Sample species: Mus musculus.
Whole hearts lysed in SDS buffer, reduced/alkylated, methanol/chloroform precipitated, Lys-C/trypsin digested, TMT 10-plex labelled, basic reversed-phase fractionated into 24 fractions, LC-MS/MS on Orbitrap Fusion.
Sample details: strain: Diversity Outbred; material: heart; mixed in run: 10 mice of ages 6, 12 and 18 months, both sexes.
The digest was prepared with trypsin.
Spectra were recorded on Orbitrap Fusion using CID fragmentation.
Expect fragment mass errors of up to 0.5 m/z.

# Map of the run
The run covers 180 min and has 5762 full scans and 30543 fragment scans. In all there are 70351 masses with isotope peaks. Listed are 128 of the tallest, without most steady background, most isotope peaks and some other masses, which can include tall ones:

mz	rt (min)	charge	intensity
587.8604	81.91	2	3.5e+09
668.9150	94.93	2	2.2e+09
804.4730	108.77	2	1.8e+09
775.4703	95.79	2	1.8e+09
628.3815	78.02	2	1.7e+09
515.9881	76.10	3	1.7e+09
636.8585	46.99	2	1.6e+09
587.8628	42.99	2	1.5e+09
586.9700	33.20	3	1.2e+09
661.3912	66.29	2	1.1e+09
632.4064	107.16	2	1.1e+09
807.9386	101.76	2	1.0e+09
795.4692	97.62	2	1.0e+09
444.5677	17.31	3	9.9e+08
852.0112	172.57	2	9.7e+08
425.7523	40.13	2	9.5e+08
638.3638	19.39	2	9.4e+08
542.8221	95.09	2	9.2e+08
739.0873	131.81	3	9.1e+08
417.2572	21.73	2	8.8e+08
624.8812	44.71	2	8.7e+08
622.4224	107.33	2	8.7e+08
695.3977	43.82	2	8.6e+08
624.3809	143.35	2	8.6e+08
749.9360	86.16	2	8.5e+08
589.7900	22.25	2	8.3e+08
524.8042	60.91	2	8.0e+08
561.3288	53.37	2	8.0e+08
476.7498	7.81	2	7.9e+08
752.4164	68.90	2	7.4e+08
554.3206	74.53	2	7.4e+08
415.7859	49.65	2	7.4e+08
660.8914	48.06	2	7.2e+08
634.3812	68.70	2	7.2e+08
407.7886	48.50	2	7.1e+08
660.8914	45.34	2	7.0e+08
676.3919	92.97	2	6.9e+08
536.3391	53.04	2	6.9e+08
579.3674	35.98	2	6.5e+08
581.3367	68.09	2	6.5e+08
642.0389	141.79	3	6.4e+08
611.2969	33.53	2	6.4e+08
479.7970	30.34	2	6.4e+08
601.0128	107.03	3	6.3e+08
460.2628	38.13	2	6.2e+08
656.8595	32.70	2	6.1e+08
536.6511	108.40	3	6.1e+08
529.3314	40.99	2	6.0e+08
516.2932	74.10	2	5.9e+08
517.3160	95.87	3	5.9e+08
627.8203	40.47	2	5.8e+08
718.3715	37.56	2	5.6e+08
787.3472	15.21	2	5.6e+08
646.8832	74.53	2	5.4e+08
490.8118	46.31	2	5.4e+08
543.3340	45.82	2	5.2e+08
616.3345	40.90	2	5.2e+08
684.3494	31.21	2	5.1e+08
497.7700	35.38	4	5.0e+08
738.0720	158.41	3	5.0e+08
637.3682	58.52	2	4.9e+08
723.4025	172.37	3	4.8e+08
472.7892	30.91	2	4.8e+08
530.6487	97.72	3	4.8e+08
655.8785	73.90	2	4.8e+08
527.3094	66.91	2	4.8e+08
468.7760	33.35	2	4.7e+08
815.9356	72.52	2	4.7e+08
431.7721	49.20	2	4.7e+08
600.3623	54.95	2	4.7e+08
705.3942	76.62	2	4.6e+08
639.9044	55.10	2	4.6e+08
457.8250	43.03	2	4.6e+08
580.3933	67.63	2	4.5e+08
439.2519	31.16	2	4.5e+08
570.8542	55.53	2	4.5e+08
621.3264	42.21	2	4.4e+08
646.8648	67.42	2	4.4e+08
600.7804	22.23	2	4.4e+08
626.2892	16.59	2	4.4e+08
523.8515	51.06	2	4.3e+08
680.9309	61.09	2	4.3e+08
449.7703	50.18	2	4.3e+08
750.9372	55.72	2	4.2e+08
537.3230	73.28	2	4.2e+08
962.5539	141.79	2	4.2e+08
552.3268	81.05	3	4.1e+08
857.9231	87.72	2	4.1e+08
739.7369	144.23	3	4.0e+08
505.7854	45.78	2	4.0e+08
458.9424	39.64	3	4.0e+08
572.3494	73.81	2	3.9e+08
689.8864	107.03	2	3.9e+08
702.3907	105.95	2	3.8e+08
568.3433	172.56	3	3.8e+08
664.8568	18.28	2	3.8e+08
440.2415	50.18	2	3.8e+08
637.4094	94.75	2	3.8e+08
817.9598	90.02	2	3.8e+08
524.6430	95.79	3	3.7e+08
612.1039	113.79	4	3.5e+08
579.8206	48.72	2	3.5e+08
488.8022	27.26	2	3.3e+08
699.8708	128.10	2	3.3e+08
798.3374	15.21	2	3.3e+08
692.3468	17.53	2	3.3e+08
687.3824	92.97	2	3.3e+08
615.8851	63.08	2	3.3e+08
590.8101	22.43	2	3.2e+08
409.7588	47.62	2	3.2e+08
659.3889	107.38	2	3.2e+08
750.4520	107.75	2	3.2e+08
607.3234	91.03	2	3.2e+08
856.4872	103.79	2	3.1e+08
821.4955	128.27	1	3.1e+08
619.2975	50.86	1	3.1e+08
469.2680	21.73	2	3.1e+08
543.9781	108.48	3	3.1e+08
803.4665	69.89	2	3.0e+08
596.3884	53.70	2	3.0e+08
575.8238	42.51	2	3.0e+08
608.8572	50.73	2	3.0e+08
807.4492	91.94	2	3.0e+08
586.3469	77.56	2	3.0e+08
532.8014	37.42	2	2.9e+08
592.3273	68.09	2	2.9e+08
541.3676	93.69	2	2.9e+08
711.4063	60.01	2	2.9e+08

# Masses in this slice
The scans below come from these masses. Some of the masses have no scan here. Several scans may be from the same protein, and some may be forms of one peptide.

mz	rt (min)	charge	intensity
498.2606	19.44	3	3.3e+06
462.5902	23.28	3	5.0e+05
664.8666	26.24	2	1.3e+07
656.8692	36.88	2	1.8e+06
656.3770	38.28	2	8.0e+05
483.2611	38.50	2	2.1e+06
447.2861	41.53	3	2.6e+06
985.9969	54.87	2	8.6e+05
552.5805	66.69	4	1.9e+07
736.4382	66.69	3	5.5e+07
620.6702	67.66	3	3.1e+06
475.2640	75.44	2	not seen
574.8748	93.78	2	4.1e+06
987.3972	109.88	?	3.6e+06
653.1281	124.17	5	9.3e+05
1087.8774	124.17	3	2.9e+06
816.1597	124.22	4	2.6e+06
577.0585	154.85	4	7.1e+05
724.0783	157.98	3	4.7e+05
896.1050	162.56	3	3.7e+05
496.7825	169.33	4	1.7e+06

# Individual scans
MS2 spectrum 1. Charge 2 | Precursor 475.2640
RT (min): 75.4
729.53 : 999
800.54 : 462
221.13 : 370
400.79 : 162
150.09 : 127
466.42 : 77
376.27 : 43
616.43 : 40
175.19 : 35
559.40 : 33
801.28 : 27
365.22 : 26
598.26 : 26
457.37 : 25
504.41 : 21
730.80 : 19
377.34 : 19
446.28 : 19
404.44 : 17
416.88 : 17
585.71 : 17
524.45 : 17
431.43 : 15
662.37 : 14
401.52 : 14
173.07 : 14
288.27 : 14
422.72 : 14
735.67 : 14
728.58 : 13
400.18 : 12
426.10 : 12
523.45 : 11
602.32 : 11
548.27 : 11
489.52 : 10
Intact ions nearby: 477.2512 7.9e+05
Candidates:
  [+229.1629]-SEIGIAM [98%]
Assigned peaks:
- 150.09: y1
- 221.13: y2
- 466.42: precursor-H2O^2+
- 504.41: y5
- 559.40: b3
- 598.26: b4-H2O
- 616.43: b4
- 729.53: b5
- 800.54: b6

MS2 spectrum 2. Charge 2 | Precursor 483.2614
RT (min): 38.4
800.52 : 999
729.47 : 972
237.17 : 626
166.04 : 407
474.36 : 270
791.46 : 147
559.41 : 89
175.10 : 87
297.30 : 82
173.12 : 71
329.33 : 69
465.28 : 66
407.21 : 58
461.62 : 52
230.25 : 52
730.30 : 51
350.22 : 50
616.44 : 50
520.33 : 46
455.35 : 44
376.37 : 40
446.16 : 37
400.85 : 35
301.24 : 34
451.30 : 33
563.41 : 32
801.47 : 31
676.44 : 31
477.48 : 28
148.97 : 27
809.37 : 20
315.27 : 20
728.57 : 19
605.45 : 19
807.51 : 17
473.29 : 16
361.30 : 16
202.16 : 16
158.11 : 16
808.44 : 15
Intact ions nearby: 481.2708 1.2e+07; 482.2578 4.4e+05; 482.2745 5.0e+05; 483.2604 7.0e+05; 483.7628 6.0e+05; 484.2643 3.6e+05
Compared with scan 1, this peptide measures about 15.99 Da heavier. Recurring here: that scan's b3, b4, b5 and b6. Shifted by that mass: scan 1's y1 to 166.04, y2 to 237.17, y5 to 520.33.
Candidates:
  [+229.1629]-SEIGIAM[+15.9949] [99%]
Assigned peaks:
- 166.04: y1
- 237.17: y2
- 350.22: y3
- 407.21: y4
- 446.16: b2
- 474.36: precursor-H2O^2+
- 520.33: y5
- 559.41: b3
- 616.44: b4
- 729.47: b5
- 730.30: b5 isotope
- 800.52: b6
- 801.47: b6 isotope

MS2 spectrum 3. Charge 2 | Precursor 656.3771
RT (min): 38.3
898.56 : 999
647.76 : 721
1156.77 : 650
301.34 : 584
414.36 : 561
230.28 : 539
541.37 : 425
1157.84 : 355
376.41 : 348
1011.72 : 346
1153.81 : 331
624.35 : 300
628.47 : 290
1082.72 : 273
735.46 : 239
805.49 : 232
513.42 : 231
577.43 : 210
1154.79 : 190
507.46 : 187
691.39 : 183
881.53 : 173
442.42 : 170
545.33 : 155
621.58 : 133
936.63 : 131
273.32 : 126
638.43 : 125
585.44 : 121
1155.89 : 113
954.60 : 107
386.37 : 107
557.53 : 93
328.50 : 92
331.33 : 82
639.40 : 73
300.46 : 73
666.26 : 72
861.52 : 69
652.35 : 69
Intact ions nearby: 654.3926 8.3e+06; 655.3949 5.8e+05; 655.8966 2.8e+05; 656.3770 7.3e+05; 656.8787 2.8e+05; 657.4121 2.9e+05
Candidates:
  [+229.1629]-AIYNNMK[+229.1629] [99%]
Assigned peaks:
- 273.32: a1
- 301.34: b1
- 376.41: y1
- 386.37: a2
- 414.36: b2
- 507.46: y2
- 577.43: b3
- 621.58: y3
- 647.76: precursor-H2O^2+
- 691.39: b4
- 735.46: y4
- 805.49: b5
- 881.53: y5-NH3
- 898.56: y5
- 936.63: b6
- 1011.72: y6

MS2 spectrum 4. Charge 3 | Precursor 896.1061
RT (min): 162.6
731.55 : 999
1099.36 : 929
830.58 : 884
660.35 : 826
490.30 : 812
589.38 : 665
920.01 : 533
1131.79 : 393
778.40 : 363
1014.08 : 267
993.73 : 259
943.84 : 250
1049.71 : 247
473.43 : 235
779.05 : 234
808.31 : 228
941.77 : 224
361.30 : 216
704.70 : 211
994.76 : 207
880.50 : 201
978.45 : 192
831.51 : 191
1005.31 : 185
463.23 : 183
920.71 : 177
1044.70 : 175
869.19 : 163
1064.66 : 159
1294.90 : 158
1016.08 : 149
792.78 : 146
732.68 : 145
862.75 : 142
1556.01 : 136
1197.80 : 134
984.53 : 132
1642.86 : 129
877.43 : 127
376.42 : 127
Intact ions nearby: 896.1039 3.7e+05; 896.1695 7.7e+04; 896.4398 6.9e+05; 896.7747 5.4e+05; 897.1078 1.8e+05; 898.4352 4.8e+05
Candidates:
  [+229.1629]-TASEM[+31.9898]VLADDNFSTIVAAVEEGR [75%]
Assigned peaks:
- 361.30: y3
- 473.43: y4-NH3
- 490.30: y4
- 589.38: y5
- 660.35: y6
- 731.55: y7
- 732.68: y7 isotope
- 778.40: b12^2+
- 830.58: y8
- 831.51: y8 isotope
- 880.50: b6
- 920.01: b15-H2O^2+
- 943.84: y9
- 978.45: b16^2+
- 993.73: b7
- 994.76: b7 isotope
- 1005.31: b17-H2O^2+
- 1014.08: b17^2+
- 1044.70: y10
- 1049.71: b18^2+
- 1064.66: b8
- 1099.36: b19^2+
- 1131.79: y11
- 1294.90: b10
- 1556.01: b12
- 1642.86: b13

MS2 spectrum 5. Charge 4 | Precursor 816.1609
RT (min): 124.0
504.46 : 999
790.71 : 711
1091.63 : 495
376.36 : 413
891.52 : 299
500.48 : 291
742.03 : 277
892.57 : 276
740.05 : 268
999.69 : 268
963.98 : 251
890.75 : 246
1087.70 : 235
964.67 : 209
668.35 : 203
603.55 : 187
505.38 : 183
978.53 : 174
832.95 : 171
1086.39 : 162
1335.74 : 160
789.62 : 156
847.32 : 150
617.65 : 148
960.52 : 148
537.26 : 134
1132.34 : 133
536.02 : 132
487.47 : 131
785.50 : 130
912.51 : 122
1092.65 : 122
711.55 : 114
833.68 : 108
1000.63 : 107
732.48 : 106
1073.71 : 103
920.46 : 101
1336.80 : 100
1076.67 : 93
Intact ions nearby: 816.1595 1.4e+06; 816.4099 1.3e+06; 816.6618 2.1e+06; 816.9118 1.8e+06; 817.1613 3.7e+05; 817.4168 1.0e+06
Candidates:
  [+229.1629]-VEGDTC[+57.0215]SLN[+0.9840]EFSITGSTYAPIGEVQK[+229.1629] [90%]
Assigned peaks:
- 376.36: y1
- 487.47: a3 or y2-NH3
- 500.48: y7^2+
- 504.46: y2
- 505.38: y2 isotope
- 536.02: y8^2+
- 603.55: y3
- 617.65: y9^2+
- 711.55: y11^2+
- 732.48: y4
- 740.05: y12^2+
- 789.62: y5
- 790.71: y13^2+
- 832.95: b13-H2O^2+
- 847.32: y14^2+
- 890.75: y15^2+
- 891.52: b6
- 960.52: b7-H2O
- 978.53: b7
- 999.69: y7
- 1000.63: y7 isotope
- 1073.71: b8-H2O
- 1086.39: y18^2+
- 1087.70: b18-H2O^2+
- 1091.63: b8
- 1092.65: b8 isotope
- 1132.34: b19^2+
- 1335.74: b10
- 1336.80: b10 isotope

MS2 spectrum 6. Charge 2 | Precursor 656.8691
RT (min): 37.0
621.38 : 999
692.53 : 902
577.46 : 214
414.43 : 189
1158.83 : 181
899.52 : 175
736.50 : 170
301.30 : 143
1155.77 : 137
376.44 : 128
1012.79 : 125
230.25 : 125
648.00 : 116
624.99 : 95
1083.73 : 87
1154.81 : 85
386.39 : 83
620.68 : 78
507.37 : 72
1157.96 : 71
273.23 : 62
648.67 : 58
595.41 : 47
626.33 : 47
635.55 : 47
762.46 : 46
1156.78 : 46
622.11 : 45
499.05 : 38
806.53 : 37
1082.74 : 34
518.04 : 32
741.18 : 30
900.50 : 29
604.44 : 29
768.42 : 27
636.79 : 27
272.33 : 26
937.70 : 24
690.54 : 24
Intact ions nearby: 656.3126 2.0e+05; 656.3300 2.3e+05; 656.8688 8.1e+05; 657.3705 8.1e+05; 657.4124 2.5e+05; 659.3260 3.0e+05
Compared with scan 3, the neutral mass is about 0.98 Da heavier. Recurring here: that scan's b1, b2, b3, y1, y2 and y3.
Candidates:
  [+229.1629]-AIYN[+0.9840]NMK[+229.1629] [99%]
Assigned peaks:
- 273.23: a1
- 301.30: b1
- 376.44: y1
- 386.39: a2
- 414.43: b2
- 507.37: y2
- 577.46: b3
- 604.44: y3-NH3
- 621.38: y3
- 648.00: precursor-H2O^2+
- 692.53: b4
- 736.50: y4
- 806.53: b5
- 899.52: y5
- 900.50: y5 isotope
- 937.70: b6
- 1012.79: y6

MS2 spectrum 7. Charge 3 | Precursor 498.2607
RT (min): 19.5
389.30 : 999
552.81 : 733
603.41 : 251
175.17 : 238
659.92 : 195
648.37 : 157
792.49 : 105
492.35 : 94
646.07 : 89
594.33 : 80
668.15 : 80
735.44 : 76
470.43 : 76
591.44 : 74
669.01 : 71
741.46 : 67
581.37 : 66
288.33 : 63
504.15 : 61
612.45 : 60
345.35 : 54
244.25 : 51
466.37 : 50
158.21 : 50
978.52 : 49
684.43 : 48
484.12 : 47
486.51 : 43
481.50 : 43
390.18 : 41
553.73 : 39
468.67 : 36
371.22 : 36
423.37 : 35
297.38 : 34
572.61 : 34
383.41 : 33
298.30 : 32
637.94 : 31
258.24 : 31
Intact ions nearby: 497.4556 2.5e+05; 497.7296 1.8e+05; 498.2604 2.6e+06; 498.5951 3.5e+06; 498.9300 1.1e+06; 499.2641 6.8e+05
Candidates:
  [+229.1629]-REWGSGSDTLR [99%]
Assigned peaks:
- 158.21: y1-NH3
- 175.17: y1
- 258.24: b2^2+
- 288.33: y2
- 389.30: y3
- 390.18: y3 isotope
- 423.37: b5^2+
- 492.35: precursor-H2O^3+
- 552.81: b8^2+
- 591.44: y5
- 594.33: b9-H2O^2+
- 603.41: b9^2+
- 648.37: y6
- 659.92: b10^2+
- 684.43: b3-NH3
- 735.44: y7
- 741.46: b4-NH3
- 792.49: y8
- 978.52: y9

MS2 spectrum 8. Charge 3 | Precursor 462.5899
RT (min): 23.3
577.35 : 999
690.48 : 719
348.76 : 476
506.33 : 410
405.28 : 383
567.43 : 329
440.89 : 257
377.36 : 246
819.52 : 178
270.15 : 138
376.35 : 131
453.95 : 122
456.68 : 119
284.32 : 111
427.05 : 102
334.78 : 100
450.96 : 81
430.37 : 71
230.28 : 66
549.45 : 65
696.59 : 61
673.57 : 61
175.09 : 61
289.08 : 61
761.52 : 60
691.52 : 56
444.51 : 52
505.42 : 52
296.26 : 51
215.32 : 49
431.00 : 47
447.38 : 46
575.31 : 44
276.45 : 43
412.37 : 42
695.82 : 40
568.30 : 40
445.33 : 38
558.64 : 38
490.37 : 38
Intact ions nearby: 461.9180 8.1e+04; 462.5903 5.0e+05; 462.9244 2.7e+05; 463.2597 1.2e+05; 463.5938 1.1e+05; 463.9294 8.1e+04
Candidates:
  [+229.1629]-LSHELAETTR [99%]
Assigned peaks:
- 175.09: y1
- 284.32: b3^2+
- 348.76: b4^2+ or y9^3+
- 377.36: y3
- 405.28: b5^2+
- 412.37: b2-H2O
- 430.37: b2
- 440.89: b6^2+
- 456.68: precursor-H2O^3+
- 505.42: b7^2+
- 506.33: y4
- 549.45: b3-H2O
- 567.43: b3
- 568.30: b3 isotope
- 577.35: y5
- 690.48: y6
- 691.52: y6 isotope
- 696.59: b4
- 819.52: y7

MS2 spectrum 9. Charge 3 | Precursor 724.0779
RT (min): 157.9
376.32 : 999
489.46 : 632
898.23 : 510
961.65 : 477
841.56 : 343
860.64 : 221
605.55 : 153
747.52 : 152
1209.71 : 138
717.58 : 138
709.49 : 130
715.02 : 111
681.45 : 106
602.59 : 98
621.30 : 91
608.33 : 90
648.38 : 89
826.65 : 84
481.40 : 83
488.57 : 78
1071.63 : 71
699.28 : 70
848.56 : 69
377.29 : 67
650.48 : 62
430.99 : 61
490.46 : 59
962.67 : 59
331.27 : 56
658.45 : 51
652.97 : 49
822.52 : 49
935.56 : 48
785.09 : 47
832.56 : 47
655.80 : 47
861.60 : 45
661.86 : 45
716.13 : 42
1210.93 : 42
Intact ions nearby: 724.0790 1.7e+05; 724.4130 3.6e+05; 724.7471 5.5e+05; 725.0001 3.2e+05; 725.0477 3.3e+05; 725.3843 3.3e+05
Candidates:
  [+229.1629]-TPGYVITPYTMDLLK[+229.1629] [99%]
Assigned peaks:
- 331.27: b1
- 376.32: y1
- 377.29: y1 isotope
- 481.40: b7^2+
- 489.46: y2
- 490.46: y2 isotope
- 602.59: y3
- 605.55: y8^2+
- 648.38: b4
- 652.97: b10-H2O^2+
- 661.86: b10^2+
- 717.58: y4
- 747.52: b5
- 785.09: b12^2+
- 841.56: b13^2+
- 848.56: y5
- 860.64: b6
- 861.60: b6 isotope
- 898.23: b14^2+
- 961.65: b7
- 962.67: b7 isotope
- 1209.71: y8

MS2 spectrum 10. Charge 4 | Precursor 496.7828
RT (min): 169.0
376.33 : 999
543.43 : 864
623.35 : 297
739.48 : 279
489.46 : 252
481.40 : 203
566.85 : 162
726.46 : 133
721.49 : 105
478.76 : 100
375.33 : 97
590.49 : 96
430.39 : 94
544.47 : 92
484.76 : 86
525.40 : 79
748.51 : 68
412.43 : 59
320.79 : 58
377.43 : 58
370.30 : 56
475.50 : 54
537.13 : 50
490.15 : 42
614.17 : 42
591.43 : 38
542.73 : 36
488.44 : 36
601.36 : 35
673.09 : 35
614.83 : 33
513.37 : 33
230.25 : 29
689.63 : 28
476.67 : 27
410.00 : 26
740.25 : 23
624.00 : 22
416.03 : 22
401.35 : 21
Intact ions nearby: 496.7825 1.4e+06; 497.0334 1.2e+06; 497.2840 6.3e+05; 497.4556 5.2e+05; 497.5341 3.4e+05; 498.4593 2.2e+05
Candidates:
  [+229.1629]-ISLPVILM[+15.9949]DETLK[+229.1629], carrying a calcium ion in place of two protons (+37.947 Da) at an undetermined site [90%]
Assigned peaks:
- 376.33: y1
- 377.43: y1 isotope
- 412.43: b2-H2O
- 430.39: b2
- 489.46: y2
- 525.40: b3-H2O
- 543.43: b3
- 544.47: b3 isotope
- 566.85: y7^2+
- 590.49: y3
- 591.43: y3 isotope
- 623.35: y8^2+
- 673.09: y9^2+
- 721.49: y10^2+ or b5-H2O
- 748.51: b11^2+

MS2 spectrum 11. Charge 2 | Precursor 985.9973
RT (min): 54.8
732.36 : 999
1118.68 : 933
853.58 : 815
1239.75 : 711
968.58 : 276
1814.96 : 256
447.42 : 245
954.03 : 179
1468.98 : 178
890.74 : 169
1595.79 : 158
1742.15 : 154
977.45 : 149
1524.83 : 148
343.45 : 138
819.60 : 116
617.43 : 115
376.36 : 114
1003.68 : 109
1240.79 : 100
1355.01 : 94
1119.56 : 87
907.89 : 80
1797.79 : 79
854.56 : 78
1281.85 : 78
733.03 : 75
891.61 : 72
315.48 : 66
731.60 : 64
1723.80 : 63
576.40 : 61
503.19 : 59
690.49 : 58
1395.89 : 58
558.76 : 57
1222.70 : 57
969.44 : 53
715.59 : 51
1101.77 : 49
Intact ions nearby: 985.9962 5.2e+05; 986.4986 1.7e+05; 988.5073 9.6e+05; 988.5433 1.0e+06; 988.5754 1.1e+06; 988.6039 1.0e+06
Candidates:
  [+229.1629]-LC[+57.0215]NDSALDYNEAK[+229.1629] [99%]
Assigned peaks:
- 315.48: a1
- 343.45: b1
- 376.36: y1
- 447.42: y2
- 576.40: y3
- 617.43: b3
- 690.49: y4
- 715.59: b4-NH3
- 732.36: b4
- 819.60: b5
- 853.58: y5
- 854.56: y5 isotope
- 890.74: b6
- 891.61: b6 isotope
- 968.58: y6
- 969.44: y6 isotope
- 977.45: precursor-H2O^2+
- 1003.68: b7
- 1101.77: b8-NH3
- 1118.68: b8
- 1119.56: b8 isotope
- 1222.70: y9-NH3
- 1239.75: y9
- 1240.79: y9 isotope
- 1281.85: b9
- 1395.89: b10
- 1468.98: y11
- 1524.83: b11
- 1595.79: b12

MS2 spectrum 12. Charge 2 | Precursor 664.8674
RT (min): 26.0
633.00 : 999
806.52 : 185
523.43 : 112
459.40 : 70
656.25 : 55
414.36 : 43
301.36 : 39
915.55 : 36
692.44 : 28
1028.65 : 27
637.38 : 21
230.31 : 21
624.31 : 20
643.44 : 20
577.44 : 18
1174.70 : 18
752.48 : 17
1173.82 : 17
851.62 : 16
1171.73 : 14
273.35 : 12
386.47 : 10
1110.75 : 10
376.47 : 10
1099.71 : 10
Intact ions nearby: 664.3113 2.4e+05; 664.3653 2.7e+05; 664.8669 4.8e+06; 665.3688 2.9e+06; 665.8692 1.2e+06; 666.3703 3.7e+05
Relative to scan 6, the neutral mass is about 16.00 Da heavier. The peaks in common include scan 6's b1, b2, b3, b4 and b5. Moved by the same mass: scan 6's y2 to 523.43, y3 to 637.38, y5 to 915.55, y6 to 1028.65.
Candidates:
  [+229.1629]-AIYN[+0.9840]NM[+15.9949]K[+229.1629] [95%]
Assigned peaks:
- 273.35: a1
- 301.36: b1
- 414.36: b2
- 523.43: y2
- 577.44: b3
- 637.38: y3
- 692.44: b4
- 806.52: b5
- 915.55: y5
- 1028.65: y6

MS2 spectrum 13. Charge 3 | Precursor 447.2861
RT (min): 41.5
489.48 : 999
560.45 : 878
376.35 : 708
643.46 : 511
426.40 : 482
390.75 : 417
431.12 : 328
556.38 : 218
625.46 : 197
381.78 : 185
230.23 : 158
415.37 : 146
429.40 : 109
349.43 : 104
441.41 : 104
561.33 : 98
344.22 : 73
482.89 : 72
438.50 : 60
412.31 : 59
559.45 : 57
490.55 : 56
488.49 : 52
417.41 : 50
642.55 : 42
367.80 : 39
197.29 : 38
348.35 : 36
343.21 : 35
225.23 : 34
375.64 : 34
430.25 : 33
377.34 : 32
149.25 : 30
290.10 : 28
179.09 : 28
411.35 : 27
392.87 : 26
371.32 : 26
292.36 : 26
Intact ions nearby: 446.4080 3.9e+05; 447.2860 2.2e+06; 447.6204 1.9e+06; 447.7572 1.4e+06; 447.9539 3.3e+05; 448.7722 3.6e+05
Candidates:
  [+229.1629]-NVLSHAIK[+229.1629] [99%]
Assigned peaks:
- 344.22: b1
- 349.43: y4^2+
- 376.35: y1
- 377.34: y1 isotope
- 381.78: b5-H2O^2+
- 390.75: b5^2+
- 392.87: y5^2+
- 415.37: a2
- 426.40: b6^2+
- 441.41: precursor-H2O^3+
- 482.89: b7^2+
- 489.48: y2
- 490.55: y2 isotope
- 556.38: b3
- 560.45: y3
- 561.33: y3 isotope
- 625.46: b4-H2O
- 643.46: b4

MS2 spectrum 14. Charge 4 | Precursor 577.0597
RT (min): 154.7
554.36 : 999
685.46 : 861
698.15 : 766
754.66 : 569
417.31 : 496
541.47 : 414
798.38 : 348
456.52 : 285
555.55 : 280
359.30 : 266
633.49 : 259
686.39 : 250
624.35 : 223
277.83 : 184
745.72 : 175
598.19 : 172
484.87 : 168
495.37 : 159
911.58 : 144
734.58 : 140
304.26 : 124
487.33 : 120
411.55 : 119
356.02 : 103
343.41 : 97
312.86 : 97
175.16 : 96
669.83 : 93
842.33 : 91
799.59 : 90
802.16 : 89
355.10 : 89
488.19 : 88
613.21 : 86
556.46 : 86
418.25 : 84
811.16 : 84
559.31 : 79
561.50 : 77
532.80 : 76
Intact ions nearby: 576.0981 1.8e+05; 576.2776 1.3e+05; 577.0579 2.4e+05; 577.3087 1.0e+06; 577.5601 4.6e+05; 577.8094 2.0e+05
Candidates:
  [+229.1629]-EQHSQELLAELLMHLER [99%]
Assigned peaks:
- 175.16: y1
- 277.83: y4^2+
- 304.26: y2
- 312.86: b3^2+
- 343.41: y5^2+
- 359.30: b1
- 417.31: y3
- 418.25: y3 isotope
- 456.52: y7^2+
- 484.87: b6^2+
- 487.33: b2
- 541.47: b7^2+
- 554.36: y4
- 555.55: y4 isotope
- 561.50: y14^3+
- 598.19: b8^2+
- 613.21: y10^2+
- 624.35: b3
- 633.49: b9^2+
- 669.83: y11^2+
- 685.46: y5
- 686.39: y5 isotope
- 698.15: b10^2+
- 754.66: b11^2+
- 798.38: y6 or y13^2+
- 802.16: b12-H2O^2+
- 811.16: b12^2+
- 911.58: y7

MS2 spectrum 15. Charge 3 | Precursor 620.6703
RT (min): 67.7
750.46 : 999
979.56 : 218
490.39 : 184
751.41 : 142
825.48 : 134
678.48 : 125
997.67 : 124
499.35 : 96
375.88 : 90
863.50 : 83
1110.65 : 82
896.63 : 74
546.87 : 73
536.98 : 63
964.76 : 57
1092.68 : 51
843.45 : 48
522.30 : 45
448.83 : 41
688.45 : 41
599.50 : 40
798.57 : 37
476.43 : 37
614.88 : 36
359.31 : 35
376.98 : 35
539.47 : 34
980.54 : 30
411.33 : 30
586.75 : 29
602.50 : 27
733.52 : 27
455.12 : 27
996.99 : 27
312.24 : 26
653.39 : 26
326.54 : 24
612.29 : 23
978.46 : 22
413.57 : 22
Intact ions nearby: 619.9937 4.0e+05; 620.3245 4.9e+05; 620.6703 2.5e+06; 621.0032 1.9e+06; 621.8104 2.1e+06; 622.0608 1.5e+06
Candidates:
  [+229.1629]-EYVGFATLPNQVHR [99%]
Assigned peaks:
- 312.24: y2
- 359.31: b1
- 375.88: y6^2+
- 411.33: y3
- 490.39: b7-H2O^2+
- 499.35: b7^2+
- 539.47: y4
- 546.87: b8-H2O^2+
- 653.39: y5
- 678.48: b4
- 733.52: y6-NH3
- 750.46: y6
- 825.48: b5
- 843.45: b13^2+
- 863.50: y7
- 896.63: b6
- 979.56: b7-H2O
- 980.54: b7-H2O isotope
- 997.67: b7
- 1092.68: b8-H2O
- 1110.65: b8

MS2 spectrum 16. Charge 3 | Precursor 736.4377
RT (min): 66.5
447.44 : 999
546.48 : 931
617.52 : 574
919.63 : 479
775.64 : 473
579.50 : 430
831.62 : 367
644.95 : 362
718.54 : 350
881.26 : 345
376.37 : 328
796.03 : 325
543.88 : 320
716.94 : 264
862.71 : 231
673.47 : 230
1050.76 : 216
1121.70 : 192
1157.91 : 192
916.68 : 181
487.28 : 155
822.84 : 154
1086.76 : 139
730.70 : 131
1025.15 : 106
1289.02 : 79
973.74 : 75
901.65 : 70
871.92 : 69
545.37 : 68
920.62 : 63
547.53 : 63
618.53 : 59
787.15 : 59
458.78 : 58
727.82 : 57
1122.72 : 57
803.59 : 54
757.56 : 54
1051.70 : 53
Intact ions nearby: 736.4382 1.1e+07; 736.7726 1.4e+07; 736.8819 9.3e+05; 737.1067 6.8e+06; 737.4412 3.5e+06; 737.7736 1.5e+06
Candidates:
  [+229.1629]-K[+229.1629]SEIGIAMGSGTAVAK[+229.1629] [99%]
Assigned peaks:
- 376.37: y1
- 447.44: y2
- 458.78: b4^2+
- 487.28: b5^2+
- 543.88: b6^2+
- 546.48: y3
- 547.53: y3 isotope
- 579.50: b7^2+
- 617.52: y4
- 618.53: y4 isotope
- 644.95: b8^2+
- 673.47: b9^2+
- 716.94: b10^2+
- 718.54: y5
- 730.70: precursor-H2O^3+
- 757.56: y6-H2O
- 775.64: y6 or a3
- 787.15: b12-H2O^2+
- 796.03: b12^2+
- 803.59: b3
- 822.84: b13-H2O^2+
- 831.62: b13^2+
- 862.71: y7
- 881.26: b14^2+
- 901.65: y8-H2O
- 916.68: b4 or b15^2+
- 919.63: y8
- 920.62: y8 isotope
- 973.74: b5
- 1050.76: y9
- 1051.70: y9 isotope
- 1086.76: b6
- 1121.70: y10
- 1122.72: y10 isotope
- 1157.91: b7
- 1289.02: b8

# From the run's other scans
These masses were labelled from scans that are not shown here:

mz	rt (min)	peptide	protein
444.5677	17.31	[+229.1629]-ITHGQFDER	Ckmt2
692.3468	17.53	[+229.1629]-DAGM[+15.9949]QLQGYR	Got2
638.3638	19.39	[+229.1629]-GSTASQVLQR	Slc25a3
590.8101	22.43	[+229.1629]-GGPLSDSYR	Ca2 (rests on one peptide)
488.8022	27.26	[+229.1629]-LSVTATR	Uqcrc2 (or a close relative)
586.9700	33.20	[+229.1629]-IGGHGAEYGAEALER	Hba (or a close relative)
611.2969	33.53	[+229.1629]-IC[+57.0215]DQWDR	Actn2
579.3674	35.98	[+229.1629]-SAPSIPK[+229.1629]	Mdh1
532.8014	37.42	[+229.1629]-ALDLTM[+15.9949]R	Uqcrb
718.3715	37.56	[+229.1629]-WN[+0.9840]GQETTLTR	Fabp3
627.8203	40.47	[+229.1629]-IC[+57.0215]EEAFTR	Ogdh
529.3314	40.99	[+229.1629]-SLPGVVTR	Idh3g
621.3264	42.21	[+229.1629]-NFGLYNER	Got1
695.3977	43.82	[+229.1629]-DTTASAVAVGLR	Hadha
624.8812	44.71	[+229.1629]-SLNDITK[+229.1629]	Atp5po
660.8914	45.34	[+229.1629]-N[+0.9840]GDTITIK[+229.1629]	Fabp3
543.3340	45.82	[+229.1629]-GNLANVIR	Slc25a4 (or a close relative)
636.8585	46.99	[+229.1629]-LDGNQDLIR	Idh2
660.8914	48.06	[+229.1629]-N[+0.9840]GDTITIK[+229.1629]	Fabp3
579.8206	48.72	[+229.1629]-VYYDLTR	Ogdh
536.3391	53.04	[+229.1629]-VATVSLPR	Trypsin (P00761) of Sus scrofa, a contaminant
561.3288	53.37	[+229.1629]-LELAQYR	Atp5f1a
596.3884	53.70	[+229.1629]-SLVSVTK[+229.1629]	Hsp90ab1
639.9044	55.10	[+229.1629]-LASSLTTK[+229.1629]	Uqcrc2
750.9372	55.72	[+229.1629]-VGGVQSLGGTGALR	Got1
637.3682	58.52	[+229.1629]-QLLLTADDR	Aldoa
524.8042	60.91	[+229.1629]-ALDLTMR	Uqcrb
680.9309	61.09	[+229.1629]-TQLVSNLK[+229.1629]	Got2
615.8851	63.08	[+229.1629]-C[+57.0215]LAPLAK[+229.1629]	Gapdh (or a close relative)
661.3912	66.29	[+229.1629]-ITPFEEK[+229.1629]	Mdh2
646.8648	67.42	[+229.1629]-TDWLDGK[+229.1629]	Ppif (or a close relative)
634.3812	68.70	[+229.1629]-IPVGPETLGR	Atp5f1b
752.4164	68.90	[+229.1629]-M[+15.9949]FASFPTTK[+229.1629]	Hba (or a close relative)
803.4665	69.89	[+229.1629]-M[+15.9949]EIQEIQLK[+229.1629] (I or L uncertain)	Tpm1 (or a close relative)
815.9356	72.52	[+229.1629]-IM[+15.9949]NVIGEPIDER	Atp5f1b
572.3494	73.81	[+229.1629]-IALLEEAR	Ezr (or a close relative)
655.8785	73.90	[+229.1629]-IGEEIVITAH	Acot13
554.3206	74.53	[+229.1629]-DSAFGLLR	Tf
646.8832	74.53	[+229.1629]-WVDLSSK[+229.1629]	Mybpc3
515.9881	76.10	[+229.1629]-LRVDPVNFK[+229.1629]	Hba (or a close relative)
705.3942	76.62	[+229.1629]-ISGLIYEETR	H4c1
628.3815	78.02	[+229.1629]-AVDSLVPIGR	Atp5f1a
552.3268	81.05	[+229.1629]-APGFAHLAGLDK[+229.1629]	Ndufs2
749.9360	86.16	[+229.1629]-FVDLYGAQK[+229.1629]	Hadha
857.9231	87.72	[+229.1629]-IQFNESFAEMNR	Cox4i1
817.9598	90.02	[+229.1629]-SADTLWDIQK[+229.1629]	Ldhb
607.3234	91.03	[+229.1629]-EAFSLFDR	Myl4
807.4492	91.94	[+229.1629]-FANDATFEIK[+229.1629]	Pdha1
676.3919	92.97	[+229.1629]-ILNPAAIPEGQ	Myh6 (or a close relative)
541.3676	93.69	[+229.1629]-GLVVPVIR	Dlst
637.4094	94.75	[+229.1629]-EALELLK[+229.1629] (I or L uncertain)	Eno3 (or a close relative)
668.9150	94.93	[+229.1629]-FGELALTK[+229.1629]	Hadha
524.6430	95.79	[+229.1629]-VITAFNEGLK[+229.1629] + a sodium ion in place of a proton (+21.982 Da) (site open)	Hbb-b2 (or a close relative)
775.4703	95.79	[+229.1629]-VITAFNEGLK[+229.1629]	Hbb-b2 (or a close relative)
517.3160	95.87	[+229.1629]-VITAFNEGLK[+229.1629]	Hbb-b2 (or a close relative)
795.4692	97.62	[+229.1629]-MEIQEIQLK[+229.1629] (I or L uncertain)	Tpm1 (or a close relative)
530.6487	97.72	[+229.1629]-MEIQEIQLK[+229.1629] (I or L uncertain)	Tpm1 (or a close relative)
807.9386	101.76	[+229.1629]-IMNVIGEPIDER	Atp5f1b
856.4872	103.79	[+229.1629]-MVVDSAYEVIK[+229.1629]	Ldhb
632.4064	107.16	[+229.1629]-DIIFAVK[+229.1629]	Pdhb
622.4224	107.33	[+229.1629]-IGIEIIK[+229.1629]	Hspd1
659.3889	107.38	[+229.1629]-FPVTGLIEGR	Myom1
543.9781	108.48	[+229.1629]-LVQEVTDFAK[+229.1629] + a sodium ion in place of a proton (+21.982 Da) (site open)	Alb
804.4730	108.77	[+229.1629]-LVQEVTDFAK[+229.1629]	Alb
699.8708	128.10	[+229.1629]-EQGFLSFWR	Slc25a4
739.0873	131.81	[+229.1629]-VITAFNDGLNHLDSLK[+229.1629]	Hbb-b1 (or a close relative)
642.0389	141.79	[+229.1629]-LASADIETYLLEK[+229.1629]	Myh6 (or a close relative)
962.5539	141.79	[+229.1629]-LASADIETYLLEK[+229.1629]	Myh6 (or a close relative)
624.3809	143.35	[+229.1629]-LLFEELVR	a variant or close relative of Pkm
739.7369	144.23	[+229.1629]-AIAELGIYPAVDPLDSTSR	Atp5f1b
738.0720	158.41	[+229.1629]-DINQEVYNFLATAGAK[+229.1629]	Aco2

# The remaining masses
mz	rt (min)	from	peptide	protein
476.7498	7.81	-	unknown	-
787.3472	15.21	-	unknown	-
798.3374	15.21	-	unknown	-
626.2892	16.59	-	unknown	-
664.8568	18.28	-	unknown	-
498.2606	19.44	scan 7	[+229.1629]-REWGSGSDTLR	Atp2a2
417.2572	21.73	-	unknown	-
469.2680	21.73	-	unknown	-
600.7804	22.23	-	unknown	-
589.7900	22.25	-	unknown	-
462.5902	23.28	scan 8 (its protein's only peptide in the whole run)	[+229.1629]-LSHELAETTR	Bicd2 (rests on one peptide)
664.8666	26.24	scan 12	[+229.1629]-AIYN[+0.9840]NM[+15.9949]K[+229.1629]	Atp2a2 (or a close relative)
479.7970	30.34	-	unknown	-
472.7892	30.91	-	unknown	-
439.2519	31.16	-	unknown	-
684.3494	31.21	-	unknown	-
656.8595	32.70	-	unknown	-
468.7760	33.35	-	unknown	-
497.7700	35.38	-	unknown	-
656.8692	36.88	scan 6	[+229.1629]-AIYN[+0.9840]NMK[+229.1629]	Atp2a2 (or a close relative)
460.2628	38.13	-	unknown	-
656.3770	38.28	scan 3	[+229.1629]-AIYNNMK[+229.1629]	Atp2a2 (or a close relative)
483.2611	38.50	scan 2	[+229.1629]-SEIGIAM[+15.9949]	Atp2a2
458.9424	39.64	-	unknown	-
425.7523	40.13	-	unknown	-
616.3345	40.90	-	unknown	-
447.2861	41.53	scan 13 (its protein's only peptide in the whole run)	[+229.1629]-NVLSHAIK[+229.1629]	Dnajc28 (rests on one peptide)
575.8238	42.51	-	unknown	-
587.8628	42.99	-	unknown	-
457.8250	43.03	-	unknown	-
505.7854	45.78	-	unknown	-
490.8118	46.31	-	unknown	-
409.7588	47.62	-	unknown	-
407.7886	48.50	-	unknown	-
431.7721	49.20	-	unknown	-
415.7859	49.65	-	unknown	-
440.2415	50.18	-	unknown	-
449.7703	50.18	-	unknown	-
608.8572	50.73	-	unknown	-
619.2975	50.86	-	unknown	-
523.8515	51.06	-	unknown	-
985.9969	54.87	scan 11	[+229.1629]-LC[+57.0215]NDSALDYNEAK[+229.1629]	Atp2a2 (or a close relative)
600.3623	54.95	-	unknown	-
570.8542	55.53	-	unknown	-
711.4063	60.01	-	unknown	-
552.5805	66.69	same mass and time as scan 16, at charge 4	[+229.1629]-K[+229.1629]SEIGIAMGSGTAVAK[+229.1629]	Atp2a2
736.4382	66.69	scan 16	[+229.1629]-K[+229.1629]SEIGIAMGSGTAVAK[+229.1629]	Atp2a2
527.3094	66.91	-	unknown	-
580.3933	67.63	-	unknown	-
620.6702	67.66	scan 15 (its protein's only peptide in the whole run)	[+229.1629]-EYVGFATLPNQVHR	Septin4 (rests on one peptide)
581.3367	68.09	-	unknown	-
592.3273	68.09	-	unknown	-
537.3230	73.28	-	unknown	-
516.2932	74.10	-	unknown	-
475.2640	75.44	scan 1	[+229.1629]-SEIGIAM	Atp2a2
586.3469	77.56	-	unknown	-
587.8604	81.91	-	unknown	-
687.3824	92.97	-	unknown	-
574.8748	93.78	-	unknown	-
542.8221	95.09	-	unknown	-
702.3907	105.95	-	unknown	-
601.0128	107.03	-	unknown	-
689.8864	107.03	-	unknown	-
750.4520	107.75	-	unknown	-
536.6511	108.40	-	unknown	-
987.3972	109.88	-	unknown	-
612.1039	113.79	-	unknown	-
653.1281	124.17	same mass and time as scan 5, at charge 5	[+229.1629]-VEGDTC[+57.0215]SLN[+0.9840]EFSITGSTYAPIGEVQK[+229.1629]	Atp2a2
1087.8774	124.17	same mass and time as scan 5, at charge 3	[+229.1629]-VEGDTC[+57.0215]SLN[+0.9840]EFSITGSTYAPIGEVQK[+229.1629]	Atp2a2
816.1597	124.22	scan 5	[+229.1629]-VEGDTC[+57.0215]SLN[+0.9840]EFSITGSTYAPIGEVQK[+229.1629]	Atp2a2
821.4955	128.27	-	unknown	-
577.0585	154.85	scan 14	[+229.1629]-EQHSQELLAELLMHLER	Tbrg4
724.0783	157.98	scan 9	[+229.1629]-TPGYVITPYTMDLLK[+229.1629]	Qars1
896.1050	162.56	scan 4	[+229.1629]-TASEM[+31.9898]VLADDNFSTIVAAVEEGR (uncertain)	Atp2a2 (or a close relative), if the peptide is right
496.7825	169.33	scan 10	[+229.1629]-ISLPVILM[+15.9949]DETLK[+229.1629] plus a calcium ion in place of two protons (+37.947 Da), site not determined	Atp2a2
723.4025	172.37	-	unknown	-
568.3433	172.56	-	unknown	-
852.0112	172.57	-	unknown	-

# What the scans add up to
- Scans 1, 2, 3, 5, 6, 7, 10, 11, 12 and 16: 7 peptides of Sarcoplasmic/endoplasmic reticulum calcium ATPase 2 (Atp2a2, O55143). These scans cover residues 372-397, 419-431, 549-559, 712-727, 751-757 and 972-984 of its 1044 residues. 2 of the peptides could also come from a close relative. Scan 4 may belong here too.